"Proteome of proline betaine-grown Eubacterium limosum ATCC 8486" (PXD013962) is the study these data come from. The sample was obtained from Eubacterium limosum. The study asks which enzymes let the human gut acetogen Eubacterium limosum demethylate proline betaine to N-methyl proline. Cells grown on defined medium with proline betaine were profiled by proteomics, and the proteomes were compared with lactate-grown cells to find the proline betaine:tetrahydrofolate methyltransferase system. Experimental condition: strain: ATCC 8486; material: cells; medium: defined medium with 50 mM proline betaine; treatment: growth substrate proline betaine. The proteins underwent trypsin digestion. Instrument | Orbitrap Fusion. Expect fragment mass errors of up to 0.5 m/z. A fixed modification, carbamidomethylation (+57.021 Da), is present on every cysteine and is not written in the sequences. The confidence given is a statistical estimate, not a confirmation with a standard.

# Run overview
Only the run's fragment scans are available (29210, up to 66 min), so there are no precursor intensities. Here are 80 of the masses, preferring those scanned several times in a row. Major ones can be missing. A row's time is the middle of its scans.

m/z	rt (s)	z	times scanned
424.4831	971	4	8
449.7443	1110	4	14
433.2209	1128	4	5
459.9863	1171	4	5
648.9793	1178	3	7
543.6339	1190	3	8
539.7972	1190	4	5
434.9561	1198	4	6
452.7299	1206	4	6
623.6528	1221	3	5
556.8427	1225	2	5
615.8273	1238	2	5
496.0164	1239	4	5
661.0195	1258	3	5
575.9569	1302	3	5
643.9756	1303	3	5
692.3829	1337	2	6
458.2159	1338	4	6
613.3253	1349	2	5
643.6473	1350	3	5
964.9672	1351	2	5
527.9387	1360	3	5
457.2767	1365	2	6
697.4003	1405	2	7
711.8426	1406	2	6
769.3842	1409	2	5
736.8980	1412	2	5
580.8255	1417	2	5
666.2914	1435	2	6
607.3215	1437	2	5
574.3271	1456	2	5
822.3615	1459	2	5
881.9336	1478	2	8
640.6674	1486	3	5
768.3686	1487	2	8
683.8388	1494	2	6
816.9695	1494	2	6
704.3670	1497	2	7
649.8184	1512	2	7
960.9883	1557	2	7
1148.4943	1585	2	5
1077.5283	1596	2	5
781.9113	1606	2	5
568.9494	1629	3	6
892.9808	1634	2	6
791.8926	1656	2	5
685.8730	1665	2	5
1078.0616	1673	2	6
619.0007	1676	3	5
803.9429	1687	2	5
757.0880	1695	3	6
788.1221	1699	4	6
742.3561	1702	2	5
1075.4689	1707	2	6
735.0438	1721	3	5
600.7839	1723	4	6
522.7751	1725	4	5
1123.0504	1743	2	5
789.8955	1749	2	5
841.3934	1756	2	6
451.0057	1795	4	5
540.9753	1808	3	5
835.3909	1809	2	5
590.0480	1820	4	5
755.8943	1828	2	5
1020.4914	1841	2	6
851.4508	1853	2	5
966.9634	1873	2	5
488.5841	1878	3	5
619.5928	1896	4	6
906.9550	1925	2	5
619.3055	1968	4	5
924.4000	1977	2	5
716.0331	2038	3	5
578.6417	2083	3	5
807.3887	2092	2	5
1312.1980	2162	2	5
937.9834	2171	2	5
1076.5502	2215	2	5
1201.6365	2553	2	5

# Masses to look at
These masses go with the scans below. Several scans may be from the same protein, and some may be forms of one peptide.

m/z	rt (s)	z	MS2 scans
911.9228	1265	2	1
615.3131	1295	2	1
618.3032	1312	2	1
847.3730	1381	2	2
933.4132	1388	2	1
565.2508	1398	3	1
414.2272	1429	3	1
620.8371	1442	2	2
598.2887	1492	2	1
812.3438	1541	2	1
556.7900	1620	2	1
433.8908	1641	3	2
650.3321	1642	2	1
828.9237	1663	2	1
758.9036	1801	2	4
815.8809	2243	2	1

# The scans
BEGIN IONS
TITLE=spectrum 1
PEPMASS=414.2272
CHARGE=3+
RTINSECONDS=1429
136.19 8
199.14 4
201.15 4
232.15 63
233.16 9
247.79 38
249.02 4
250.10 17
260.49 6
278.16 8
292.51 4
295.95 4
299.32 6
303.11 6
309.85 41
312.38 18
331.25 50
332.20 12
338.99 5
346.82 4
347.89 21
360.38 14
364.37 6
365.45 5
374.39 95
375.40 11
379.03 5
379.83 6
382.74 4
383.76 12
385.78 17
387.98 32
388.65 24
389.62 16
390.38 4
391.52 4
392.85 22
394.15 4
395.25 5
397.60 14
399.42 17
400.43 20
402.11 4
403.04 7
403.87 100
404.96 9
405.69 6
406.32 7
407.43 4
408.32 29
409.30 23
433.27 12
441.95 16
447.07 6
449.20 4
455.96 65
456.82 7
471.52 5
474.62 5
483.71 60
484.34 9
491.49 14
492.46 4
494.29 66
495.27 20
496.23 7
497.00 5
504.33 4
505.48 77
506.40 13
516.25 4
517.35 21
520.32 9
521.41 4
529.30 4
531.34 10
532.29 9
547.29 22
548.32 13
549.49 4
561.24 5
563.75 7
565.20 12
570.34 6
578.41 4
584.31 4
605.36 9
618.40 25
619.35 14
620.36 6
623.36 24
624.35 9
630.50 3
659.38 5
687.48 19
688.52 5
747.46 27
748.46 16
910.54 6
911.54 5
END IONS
Proposed peptide: KAVTFAEYVGR (secure)
Labelled peaks: imm Y 136.19, y2 232.15, y4++ 247.79, b3 299.32, b6++ 309.85, y5++ 312.38, y3 331.25, y6++ 347.89, b7++ 374.39, b4 400.43, p-H2O+++ 408.32, b8++ 455.96, y4 494.29, y4 isotope 495.27, b9++ 505.48, b5-H2O 529.30, b5 547.29, y5-H2O 605.36, b6 618.40, y5 623.36, y5 isotope 624.35, b7 747.46, b7 isotope 748.46, b8 910.54

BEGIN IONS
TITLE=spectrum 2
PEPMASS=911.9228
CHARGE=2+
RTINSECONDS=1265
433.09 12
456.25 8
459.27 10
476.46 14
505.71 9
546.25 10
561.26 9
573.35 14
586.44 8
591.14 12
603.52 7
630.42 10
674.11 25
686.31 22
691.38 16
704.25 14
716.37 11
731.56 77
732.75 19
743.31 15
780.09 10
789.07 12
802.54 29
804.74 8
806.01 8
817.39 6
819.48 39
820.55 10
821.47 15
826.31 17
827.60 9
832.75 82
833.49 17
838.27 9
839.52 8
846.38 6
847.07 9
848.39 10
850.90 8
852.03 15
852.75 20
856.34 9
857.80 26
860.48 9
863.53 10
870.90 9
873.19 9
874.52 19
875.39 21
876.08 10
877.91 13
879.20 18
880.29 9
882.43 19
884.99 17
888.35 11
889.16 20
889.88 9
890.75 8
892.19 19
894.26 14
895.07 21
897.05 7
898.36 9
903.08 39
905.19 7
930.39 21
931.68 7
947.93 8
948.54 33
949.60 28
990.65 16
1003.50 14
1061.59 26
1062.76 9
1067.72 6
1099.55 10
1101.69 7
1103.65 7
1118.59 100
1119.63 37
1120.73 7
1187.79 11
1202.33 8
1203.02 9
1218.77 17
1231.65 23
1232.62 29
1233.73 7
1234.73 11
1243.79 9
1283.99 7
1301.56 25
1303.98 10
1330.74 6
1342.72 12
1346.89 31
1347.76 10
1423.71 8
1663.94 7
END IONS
Proposed peptide: SASDDDLGIEQSEEAKK isolated at M+1 (secure)
Labelled peaks: y5-H2O 586.44, b6 591.14, y12++ 674.11, b7-H2O 686.31, y6 691.38, b7 704.25, y13++ 731.56, b8-H2O 743.31, y14++ 789.07, y7 819.48, y7 isotope 820.55, y15++ 832.75, a9 846.38, b9-H2O 856.34, b9 874.52, y8 948.54, b10 1003.50, y9 1061.59, y9 isotope 1062.76, y10-NH3 1101.69, a11 1103.65, y10 1118.59, y10 isotope 1119.63, y11 1231.65, y12 1346.89, y12 isotope 1347.76, y15 1663.94

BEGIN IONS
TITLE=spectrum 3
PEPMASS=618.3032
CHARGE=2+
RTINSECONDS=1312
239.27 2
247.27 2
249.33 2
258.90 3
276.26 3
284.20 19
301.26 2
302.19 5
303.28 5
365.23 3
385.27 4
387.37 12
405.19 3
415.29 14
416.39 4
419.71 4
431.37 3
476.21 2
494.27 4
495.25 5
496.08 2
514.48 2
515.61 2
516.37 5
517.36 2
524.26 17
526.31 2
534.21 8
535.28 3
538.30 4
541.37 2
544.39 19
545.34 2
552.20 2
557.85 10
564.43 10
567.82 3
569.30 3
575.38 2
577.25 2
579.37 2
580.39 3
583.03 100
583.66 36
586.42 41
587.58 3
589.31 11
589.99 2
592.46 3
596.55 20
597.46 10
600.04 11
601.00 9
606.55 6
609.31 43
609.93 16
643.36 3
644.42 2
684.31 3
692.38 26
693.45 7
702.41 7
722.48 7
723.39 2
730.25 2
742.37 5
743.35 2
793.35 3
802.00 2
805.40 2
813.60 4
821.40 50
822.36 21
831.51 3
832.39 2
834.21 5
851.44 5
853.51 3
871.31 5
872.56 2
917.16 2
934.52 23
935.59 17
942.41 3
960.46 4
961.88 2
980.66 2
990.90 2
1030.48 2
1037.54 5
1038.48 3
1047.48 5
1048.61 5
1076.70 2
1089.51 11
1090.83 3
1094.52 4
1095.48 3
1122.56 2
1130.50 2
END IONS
Proposed peptide: STLIEASEEEK (secure)
Labelled peaks: y2 276.26, b3-H2O 284.20, b3 302.19, a4 387.37, y3 405.19, b4 415.29, b4 isotope 416.39, y9++ 524.26, y4 534.21, y4 isotope 535.28, b5 544.39, b5 isotope 545.34, p-H2O++ 609.31, b7-H2O 684.31, y6 692.38, y6 isotope 693.45, b7 702.41, y7 821.40, y7 isotope 822.36, b8 831.51, y8 934.52, y8 isotope 935.59, b9-H2O 942.41, b9 960.46, y9 1047.48, b10 1089.51

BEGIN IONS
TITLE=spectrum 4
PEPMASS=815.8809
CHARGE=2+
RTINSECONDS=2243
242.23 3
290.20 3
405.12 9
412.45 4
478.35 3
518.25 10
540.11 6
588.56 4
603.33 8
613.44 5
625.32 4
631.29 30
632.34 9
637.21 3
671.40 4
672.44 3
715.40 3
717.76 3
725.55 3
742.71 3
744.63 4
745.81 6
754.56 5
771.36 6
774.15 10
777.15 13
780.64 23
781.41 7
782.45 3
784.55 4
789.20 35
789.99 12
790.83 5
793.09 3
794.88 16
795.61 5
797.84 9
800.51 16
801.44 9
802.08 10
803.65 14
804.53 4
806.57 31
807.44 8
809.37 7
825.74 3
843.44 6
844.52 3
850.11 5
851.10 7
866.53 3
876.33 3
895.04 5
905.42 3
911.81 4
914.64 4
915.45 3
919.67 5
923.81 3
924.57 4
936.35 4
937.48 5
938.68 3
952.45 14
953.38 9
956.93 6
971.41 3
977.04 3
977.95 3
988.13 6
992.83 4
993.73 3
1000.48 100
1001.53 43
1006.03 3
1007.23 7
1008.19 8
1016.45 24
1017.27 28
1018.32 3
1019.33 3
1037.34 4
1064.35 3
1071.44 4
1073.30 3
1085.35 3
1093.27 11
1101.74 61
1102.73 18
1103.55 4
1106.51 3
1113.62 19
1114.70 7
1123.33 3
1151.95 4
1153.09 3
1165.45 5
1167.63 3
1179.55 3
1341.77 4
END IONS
Proposed peptide: CEDLLPDYFGFVR (secure)
Labelled peaks: b2 290.20, b3 405.12, y4 478.35, b4 518.25, a5 603.33, b5-H2O 613.44, y5 625.32, b5 631.29, b5 isotope 632.34, y6-NH3 771.36, p-H2O++ 806.57, b7 843.44, b7 isotope 844.52, y8 1000.48, y8 isotope 1001.53, y9 1113.62, y9 isotope 1114.70, y11 1341.77

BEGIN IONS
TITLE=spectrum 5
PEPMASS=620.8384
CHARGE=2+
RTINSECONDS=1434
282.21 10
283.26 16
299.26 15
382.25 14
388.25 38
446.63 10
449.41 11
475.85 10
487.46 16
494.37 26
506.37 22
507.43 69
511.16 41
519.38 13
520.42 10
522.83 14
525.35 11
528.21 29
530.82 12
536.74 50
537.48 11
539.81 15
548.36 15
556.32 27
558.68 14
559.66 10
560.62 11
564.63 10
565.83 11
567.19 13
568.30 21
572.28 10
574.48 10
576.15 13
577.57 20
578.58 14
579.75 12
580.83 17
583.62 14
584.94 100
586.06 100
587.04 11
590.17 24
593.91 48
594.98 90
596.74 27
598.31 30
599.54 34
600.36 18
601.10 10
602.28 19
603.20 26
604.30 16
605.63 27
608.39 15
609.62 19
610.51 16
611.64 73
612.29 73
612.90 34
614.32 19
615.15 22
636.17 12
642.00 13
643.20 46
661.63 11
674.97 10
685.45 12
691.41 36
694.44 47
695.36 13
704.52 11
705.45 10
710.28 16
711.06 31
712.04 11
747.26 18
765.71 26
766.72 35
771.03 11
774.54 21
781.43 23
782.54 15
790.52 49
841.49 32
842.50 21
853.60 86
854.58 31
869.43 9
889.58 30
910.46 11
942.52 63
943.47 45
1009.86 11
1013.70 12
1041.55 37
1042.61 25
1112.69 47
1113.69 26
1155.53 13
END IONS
Same neutral mass as scan 1, in a different charge state and at about the same time. The peaks in common include that scan's b3, b8 and y4.
Proposed peptide: KAVTFAEYVGR (secure)
Labelled peaks: b3-NH3 282.21, b3 299.26, b4-H2O 382.25, y4 494.37, p-H2O++ 612.29, y6 694.44, y6 isotope 695.36, y7 841.49, y7 isotope 842.50, b8 910.46, y8 942.52, y8 isotope 943.47, y9 1041.55, y9 isotope 1042.61, y10 1112.69, y10 isotope 1113.69

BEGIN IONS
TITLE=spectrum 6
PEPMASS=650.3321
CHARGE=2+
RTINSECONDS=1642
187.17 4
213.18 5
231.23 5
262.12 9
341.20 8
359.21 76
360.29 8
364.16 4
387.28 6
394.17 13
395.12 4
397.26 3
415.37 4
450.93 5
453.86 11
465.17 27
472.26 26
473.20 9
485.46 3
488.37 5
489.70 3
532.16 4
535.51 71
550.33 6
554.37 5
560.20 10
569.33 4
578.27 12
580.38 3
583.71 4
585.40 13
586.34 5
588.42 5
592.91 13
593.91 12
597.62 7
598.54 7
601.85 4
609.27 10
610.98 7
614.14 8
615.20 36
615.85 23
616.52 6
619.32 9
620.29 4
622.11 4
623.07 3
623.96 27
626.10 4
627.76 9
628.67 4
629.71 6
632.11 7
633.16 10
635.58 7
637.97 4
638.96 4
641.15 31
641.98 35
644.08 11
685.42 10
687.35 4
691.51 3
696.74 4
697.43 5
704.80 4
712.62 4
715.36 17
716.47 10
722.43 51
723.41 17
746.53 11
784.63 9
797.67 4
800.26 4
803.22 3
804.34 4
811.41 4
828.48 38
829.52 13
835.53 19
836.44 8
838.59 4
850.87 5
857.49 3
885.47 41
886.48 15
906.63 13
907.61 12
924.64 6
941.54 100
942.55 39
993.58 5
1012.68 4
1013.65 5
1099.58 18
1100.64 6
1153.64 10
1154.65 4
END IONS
Proposed peptide: DDYAIHIIPDK (secure)
Labelled peaks: b2-H2O 213.18, b2 231.23, y2 262.12, y3-H2O 341.20, y3 359.21, y3 isotope 360.29, b3 394.17, b3 isotope 395.12, y8++ 453.86, b4 465.17, y4 472.26, y4 isotope 473.20, y9++ 535.51, a5 550.33, b5-H2O 560.20, b5 578.27, y5 585.40, y5 isotope 586.34, y10++ 592.91, p-H2O++ 641.15, a6 687.35, b6-H2O 697.43, b6 715.36, b6 isotope 716.47, y6 722.43, y6 isotope 723.41, b7 828.48, b7 isotope 829.52, y7 835.53, y7 isotope 836.44, y8 906.63, b8 941.54, b8 isotope 942.55, b10 1153.64, b10 isotope 1154.65

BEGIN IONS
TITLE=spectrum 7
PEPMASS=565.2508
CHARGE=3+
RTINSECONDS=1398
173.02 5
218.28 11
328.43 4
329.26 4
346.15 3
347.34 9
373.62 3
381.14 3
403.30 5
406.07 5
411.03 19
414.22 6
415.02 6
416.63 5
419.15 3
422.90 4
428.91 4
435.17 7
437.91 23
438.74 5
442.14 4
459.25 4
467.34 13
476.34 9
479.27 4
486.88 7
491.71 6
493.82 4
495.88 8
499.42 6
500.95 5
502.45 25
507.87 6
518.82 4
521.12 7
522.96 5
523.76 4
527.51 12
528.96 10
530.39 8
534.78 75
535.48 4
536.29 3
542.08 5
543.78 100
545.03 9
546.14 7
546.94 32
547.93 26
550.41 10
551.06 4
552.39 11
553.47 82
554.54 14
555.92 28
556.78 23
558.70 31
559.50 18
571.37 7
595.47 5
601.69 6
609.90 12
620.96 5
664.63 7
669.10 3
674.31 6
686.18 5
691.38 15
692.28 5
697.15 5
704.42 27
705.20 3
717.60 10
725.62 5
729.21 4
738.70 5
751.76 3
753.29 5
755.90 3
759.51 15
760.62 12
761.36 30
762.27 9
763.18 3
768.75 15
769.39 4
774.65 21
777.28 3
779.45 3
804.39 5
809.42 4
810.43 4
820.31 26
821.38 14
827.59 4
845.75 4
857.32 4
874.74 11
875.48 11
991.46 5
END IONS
Proposed peptide: SASDDDLGIEQSEEAK (secure)
Labelled peaks: y2 218.28, y3 347.34, y7++ 411.03, b9++ 437.91, y8++ 467.34, y4 or b5 476.34, y9++ 495.88, b10++ 502.45, y10-H2O++ or y10-NH3++ 543.78, y10++ 552.39, y11++ or b12++ 609.90, y6 691.38, y6 isotope 692.28, b7 704.42, y14-H2O++ 759.51, b8 761.36, b8 isotope 762.27, y14++ 768.75, b15++ 774.65, y7 820.31, y7 isotope 821.38

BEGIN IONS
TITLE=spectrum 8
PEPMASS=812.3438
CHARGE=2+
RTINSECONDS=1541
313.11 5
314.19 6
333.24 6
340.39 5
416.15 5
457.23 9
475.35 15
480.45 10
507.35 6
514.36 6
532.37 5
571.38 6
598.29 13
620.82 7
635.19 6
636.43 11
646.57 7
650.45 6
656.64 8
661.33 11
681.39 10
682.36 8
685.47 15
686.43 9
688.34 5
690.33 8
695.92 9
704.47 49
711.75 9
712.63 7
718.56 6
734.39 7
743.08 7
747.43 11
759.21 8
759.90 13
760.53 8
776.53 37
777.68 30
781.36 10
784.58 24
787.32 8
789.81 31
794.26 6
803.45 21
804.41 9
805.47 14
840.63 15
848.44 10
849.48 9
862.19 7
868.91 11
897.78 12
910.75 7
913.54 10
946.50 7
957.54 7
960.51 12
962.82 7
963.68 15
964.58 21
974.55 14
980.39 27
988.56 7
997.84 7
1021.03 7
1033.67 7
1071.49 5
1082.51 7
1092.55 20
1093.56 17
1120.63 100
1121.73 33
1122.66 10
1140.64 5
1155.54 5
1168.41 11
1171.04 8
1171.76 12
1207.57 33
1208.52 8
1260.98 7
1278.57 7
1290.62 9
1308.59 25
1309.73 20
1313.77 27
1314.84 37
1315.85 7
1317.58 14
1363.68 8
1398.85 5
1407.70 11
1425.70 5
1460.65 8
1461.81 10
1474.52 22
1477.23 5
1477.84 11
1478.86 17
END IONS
Proposed peptide: SEVTDEDYNNFYK (secure)
Labelled peaks: y3 457.23, b5-H2O 514.36, b5 532.37, y4 571.38, b6 661.33, y5 685.47, y11++ 704.47, b7 776.53, p-H2O++ 803.45, y6 848.44, y7-NH3 946.50, y7 963.68, y8 1092.55, y8 isotope 1093.56, y9 1207.57, y9 isotope 1208.52, y10-H2O 1290.62, y10 1308.59, y10 isotope 1309.73, b11 1314.84, b11 isotope 1315.85, y11 1407.70, b12-NH3 1460.65, b12 1477.84

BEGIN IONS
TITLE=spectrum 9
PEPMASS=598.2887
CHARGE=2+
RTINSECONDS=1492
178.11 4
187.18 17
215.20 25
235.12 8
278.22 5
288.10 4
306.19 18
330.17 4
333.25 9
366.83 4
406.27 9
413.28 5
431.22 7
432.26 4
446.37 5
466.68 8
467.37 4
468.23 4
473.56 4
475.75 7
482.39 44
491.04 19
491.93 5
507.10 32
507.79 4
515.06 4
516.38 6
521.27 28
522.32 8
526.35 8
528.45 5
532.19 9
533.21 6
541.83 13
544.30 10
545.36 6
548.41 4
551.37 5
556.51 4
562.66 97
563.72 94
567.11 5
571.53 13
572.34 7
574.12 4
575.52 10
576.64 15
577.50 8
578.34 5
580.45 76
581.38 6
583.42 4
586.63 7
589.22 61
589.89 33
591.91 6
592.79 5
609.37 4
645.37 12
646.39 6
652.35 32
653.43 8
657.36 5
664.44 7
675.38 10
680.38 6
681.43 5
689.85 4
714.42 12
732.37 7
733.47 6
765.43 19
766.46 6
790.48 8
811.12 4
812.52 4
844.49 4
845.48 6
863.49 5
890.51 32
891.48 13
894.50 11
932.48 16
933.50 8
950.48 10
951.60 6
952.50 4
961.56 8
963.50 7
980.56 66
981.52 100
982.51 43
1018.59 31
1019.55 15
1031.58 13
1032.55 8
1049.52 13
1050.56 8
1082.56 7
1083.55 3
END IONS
Proposed peptide: ITSELMDMQK (secure)
Labelled peaks: a2 187.18, b2 215.20, y3 406.27, b4-H2O 413.28, b4 431.22, a5 516.38, y4 521.27, y4 isotope 522.32, b5-H2O 526.35, y9++ 541.83, b5 544.30, p-H2O++ 589.22, y5 652.35, y5 isotope 653.43, b6-H2O 657.36, b6 675.38, y6 765.43, y6 isotope 766.46, b7 790.48, y7 894.50, y8-H2O 963.50, y8 981.52, y8 isotope 982.51, b9-H2O 1031.58, b9 1049.52, b9 isotope 1050.56, y9 1082.56, y9 isotope 1083.55

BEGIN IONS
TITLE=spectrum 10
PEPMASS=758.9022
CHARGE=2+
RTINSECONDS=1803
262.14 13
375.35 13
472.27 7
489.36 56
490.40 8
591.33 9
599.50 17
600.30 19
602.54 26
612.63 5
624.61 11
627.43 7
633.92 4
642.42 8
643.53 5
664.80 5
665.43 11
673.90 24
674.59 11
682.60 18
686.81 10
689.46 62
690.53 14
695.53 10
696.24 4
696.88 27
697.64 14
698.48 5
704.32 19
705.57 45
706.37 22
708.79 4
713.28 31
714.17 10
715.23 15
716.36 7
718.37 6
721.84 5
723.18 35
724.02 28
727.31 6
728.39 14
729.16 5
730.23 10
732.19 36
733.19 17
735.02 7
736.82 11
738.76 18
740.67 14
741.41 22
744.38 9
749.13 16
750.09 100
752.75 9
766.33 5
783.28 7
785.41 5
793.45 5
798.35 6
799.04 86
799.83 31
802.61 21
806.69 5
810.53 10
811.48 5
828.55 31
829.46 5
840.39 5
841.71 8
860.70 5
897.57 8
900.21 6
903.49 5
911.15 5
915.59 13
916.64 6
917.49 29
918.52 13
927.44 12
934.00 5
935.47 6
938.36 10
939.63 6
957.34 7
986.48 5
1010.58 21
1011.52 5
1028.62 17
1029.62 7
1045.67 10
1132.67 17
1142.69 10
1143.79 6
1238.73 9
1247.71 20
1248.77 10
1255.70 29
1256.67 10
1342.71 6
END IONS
Proposed peptide: GLVDSQDLSLNISR (secure)
Labelled peaks: y2 262.14, y3 375.35, y4 489.36, y4 isotope 490.40, b6 600.30, y5 602.54, y11++ 624.61, y12++ 673.90, y6 689.46, y6 isotope 690.53, b7 715.23, b7 isotope 716.36, p-H2O++ 750.09, y7 802.61, b8-H2O 810.53, b8 828.55, b8 isotope 829.46, b9-H2O 897.57, b9 915.59, b9 isotope 916.64, y8 917.49, y8 isotope 918.52, b10-H2O 1010.58, b10 1028.62, b10 isotope 1029.62, y9 1045.67, y10 1132.67, b11 1142.69, b11 isotope 1143.79, b12-NH3 1238.73, y11 1247.71, y11 isotope 1248.77, b12 1255.70, b12 isotope 1256.67, b13 1342.71

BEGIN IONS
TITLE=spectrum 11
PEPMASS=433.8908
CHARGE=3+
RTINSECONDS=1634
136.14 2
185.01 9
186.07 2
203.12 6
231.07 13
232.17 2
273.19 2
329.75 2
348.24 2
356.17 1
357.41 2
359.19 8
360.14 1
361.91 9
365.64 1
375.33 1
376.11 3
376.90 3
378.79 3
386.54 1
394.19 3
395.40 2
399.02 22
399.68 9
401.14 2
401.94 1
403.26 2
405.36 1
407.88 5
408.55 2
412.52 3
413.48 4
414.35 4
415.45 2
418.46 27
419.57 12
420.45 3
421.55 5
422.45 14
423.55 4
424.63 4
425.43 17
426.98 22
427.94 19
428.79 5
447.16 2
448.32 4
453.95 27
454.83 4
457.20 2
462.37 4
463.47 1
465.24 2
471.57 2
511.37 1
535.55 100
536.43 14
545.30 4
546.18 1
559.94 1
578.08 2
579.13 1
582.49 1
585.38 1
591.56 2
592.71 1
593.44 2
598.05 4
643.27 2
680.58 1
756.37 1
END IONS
Same neutral mass as scan 6, at another charge and at about the same time. Recurring here: scan 6's b2, b3, b4, y3, y8++ and y9++.
Proposed peptide: DDYAIHIIPDK (secure)
Labelled peaks: a2 203.12, b2 231.07, y3 359.19, y3 isotope 360.14, y6++ 361.91, b3-H2O 376.11, b3 394.19, y7++ 418.46, b4-H2O 447.16, y8++ 453.95, b4 465.24, y9++ 535.55

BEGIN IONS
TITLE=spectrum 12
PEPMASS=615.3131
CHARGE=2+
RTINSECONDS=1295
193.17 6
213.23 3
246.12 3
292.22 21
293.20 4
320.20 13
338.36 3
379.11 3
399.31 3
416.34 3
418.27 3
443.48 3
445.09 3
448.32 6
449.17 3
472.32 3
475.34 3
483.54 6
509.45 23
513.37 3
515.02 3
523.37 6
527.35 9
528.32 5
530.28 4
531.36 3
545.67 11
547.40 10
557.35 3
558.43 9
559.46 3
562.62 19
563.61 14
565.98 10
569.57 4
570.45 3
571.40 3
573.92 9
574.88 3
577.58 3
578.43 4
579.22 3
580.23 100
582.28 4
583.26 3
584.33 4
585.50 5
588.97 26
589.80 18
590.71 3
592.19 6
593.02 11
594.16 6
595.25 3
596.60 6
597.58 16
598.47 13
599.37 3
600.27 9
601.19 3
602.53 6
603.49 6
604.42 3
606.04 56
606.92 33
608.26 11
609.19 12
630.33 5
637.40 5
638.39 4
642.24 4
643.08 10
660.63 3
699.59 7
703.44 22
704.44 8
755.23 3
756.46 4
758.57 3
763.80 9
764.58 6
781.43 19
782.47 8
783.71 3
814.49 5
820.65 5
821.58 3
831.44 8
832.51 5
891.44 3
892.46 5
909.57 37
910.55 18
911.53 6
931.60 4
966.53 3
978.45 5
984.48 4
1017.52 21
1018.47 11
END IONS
Proposed peptide: VLN(+0.98)AQPMGGDVK (probable)
Labelled peaks: b2 213.23, y2 246.12, b4 399.31, y4 418.27, y5 475.34, b5-H2O or y10++ 509.45, b5 527.35, y11++ 565.98, y7 703.44, y7 isotope 704.44, y8 831.44, y8 isotope 832.51, b10-H2O 966.53, b10 984.48, y10 1017.52, y10 isotope 1018.47

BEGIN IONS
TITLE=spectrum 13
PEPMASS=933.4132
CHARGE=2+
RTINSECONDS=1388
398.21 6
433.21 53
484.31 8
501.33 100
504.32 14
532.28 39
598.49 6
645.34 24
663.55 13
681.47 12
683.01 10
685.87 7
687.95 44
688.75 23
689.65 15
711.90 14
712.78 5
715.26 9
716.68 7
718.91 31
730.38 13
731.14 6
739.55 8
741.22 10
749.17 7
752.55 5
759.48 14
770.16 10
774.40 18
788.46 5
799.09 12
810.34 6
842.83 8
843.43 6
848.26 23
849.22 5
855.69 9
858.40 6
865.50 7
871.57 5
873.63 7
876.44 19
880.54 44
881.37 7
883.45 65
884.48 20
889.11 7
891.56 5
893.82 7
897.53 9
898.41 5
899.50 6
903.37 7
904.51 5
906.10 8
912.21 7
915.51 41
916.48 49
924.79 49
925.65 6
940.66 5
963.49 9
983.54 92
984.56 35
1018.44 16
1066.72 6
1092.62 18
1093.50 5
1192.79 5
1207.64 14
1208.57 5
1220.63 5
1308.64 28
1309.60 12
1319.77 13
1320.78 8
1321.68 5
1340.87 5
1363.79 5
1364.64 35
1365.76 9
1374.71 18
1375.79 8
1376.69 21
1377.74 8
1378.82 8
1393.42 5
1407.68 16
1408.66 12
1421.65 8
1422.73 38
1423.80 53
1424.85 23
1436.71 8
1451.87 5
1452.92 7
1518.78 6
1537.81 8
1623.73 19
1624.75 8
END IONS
Relative to scan 8, the neutral mass is about 242.14 Da heavier. Recurring here: that scan's y6, y7, y8, y9, y10 and y11. Moved by the same mass: scan 8's b5 to 774.40 (b7 here), b6 to 903.37 (b8 here), b7 to 1018.44 (b9 here).
Proposed peptide: NKSEVTDEDYNNFYK (secure)
Labelled peaks: b7 774.40, y6 848.26, y6 isotope 849.22, y14++ 876.44, b8 903.37, b8 isotope 904.51, p-H2O++ 924.79, y7 963.49, b9 1018.44, y8 1092.62, y8 isotope 1093.50, y9 1207.64, y9 isotope 1208.57, y10 1308.64, y10 isotope 1309.60, y11 1407.68, y11 isotope 1408.66, y12-H2O 1518.78, y13 1623.73, y13 isotope 1624.75

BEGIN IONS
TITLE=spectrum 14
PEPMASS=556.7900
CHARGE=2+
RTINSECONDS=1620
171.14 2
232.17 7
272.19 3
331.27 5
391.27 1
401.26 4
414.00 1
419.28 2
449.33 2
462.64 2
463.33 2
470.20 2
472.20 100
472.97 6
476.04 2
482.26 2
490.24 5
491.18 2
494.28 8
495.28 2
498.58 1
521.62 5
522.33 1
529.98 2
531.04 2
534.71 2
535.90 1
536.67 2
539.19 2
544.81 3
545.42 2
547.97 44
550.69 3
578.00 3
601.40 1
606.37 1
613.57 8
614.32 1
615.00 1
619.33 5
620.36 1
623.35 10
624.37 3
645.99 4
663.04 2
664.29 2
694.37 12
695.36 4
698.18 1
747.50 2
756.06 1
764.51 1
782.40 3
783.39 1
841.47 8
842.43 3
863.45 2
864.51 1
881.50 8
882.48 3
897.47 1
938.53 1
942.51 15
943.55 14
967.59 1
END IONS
Compared with scan 1, this peptide measures about 128.09 Da lighter. Shared peaks include scan 1's y2, y3, y4 and y5. Shifted by that mass: scan 1's b4 to 272.19 (b3 here), b5 to 419.28 (b4 here), b6 to 490.24 (b5 here), b7 to 619.33 (b6 here), b8 to 782.40 (b7 here).
Proposed peptide: AVTFAEYVGR (secure)
Labelled peaks: y2 232.17, b3 272.19, y3 331.27, b4-H2O 401.26, b4 419.28, y8++ or b5-H2O 472.20, b5 490.24, b5 isotope 491.18, y4 494.28, y4 isotope 495.28, p-H2O++ 547.97, b6 619.33, b6 isotope 620.36, y5 623.35, y5 isotope 624.37, y6 694.37, y6 isotope 695.36, b7 782.40, b7 isotope 783.39, y7 841.47, y7 isotope 842.43, b8 881.50, b8 isotope 882.48, y8 942.51

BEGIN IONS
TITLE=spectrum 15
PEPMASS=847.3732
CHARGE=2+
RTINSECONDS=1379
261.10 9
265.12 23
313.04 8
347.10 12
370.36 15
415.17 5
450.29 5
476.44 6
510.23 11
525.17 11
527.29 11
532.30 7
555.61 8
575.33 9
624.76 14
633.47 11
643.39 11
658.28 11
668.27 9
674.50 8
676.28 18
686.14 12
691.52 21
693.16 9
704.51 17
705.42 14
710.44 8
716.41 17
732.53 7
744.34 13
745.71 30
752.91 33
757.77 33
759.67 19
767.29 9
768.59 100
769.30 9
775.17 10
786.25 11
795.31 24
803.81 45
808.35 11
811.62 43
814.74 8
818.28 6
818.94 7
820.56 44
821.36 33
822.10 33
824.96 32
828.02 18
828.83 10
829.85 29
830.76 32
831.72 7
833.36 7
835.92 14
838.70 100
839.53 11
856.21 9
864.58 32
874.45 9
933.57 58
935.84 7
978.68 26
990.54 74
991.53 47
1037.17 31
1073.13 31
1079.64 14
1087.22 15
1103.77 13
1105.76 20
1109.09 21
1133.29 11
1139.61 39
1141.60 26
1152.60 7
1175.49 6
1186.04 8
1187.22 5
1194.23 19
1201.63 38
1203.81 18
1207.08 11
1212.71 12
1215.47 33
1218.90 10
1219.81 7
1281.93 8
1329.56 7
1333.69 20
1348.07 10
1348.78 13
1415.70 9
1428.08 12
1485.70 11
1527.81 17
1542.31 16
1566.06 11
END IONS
Same neutral mass as scan 7, in a different charge state and at about the same time. Recurring here: scan 7's b7, y3, y6, y7 and y14++.
Proposed peptide: SASDDDLGIEQSEEAK (secure)
Labelled peaks: y3 347.10, y6-NH3 674.50, a7 676.28, y6 691.52, b7 704.51, y14++ 768.59, y15++ 803.81, y7 820.56, p-H2O++ 838.70, b9 874.45, y8 933.57, y9 990.54, y9 isotope 991.53, y10 1103.77, b13-H2O 1329.56, y12 1333.69

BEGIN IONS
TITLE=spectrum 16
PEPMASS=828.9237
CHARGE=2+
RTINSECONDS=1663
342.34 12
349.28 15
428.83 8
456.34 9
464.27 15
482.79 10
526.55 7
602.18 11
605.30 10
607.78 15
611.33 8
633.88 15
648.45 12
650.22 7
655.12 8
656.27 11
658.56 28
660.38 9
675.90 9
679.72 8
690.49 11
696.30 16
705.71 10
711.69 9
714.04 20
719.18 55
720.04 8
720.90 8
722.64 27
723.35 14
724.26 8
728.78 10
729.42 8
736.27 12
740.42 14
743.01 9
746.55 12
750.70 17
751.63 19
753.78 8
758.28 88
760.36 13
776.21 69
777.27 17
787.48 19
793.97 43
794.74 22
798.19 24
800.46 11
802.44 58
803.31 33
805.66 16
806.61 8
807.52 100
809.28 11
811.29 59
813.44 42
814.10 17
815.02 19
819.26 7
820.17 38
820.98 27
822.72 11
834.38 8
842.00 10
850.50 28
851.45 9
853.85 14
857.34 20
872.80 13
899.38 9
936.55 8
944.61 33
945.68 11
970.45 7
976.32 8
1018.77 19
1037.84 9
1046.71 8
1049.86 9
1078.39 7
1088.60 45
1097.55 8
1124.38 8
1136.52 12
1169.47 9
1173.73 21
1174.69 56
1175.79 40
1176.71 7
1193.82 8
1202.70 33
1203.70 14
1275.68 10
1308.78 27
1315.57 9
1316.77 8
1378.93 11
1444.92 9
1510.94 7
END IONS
Proposed peptide: VLEINGSHPVFDAMK (secure)
Labelled peaks: b3 342.34, y3 349.28, y4 464.27, y5 611.33, y12++ 658.56, y7 807.52, p-H2O++ 820.17, b8 850.50, b8 isotope 851.45, y8 944.61, y8 isotope 945.68, b10 1046.71, y10 1088.60, b11 1193.82, y11 1202.70, y11 isotope 1203.70, b12 1308.78, y13 1444.92, b14 1510.94

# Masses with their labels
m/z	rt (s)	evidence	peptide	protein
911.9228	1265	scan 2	SASDDDLGIEQSEEAKK isolated at M+1	htpG
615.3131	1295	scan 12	VLN(+0.98)AQPMGGDVK	htpG
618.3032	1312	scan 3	STLIEASEEEK	htpG
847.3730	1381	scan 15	SASDDDLGIEQSEEAK	htpG
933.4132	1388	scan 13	NKSEVTDEDYNNFYK	htpG
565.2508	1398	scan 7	SASDDDLGIEQSEEAK	htpG
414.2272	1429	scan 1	KAVTFAEYVGR	htpG
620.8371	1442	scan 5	KAVTFAEYVGR	htpG
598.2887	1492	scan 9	ITSELMDMQK	htpG
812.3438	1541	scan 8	SEVTDEDYNNFYK	htpG
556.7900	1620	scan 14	AVTFAEYVGR	htpG
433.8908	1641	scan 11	DDYAIHIIPDK	htpG
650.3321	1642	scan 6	DDYAIHIIPDK	htpG
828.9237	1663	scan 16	VLEINGSHPVFDAMK	htpG
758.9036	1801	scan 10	GLVDSQDLSLNISR	htpG
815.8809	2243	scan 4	CEDLLPDYFGFVR	htpG

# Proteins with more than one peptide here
- Scans 1, 2, 3, 4, 5, 6, 7, 8, 9, 10, 11, 12, 13, 14, 15 and 16: 13 peptides of Chaperone protein HtpG (htpG, A0AAC9W1V7). These scans cover residues 58-68, 213-223, 251-265, 324-350, 370-379, 424-434, 494-510, 562-573 and 577-591 of its 636 residues.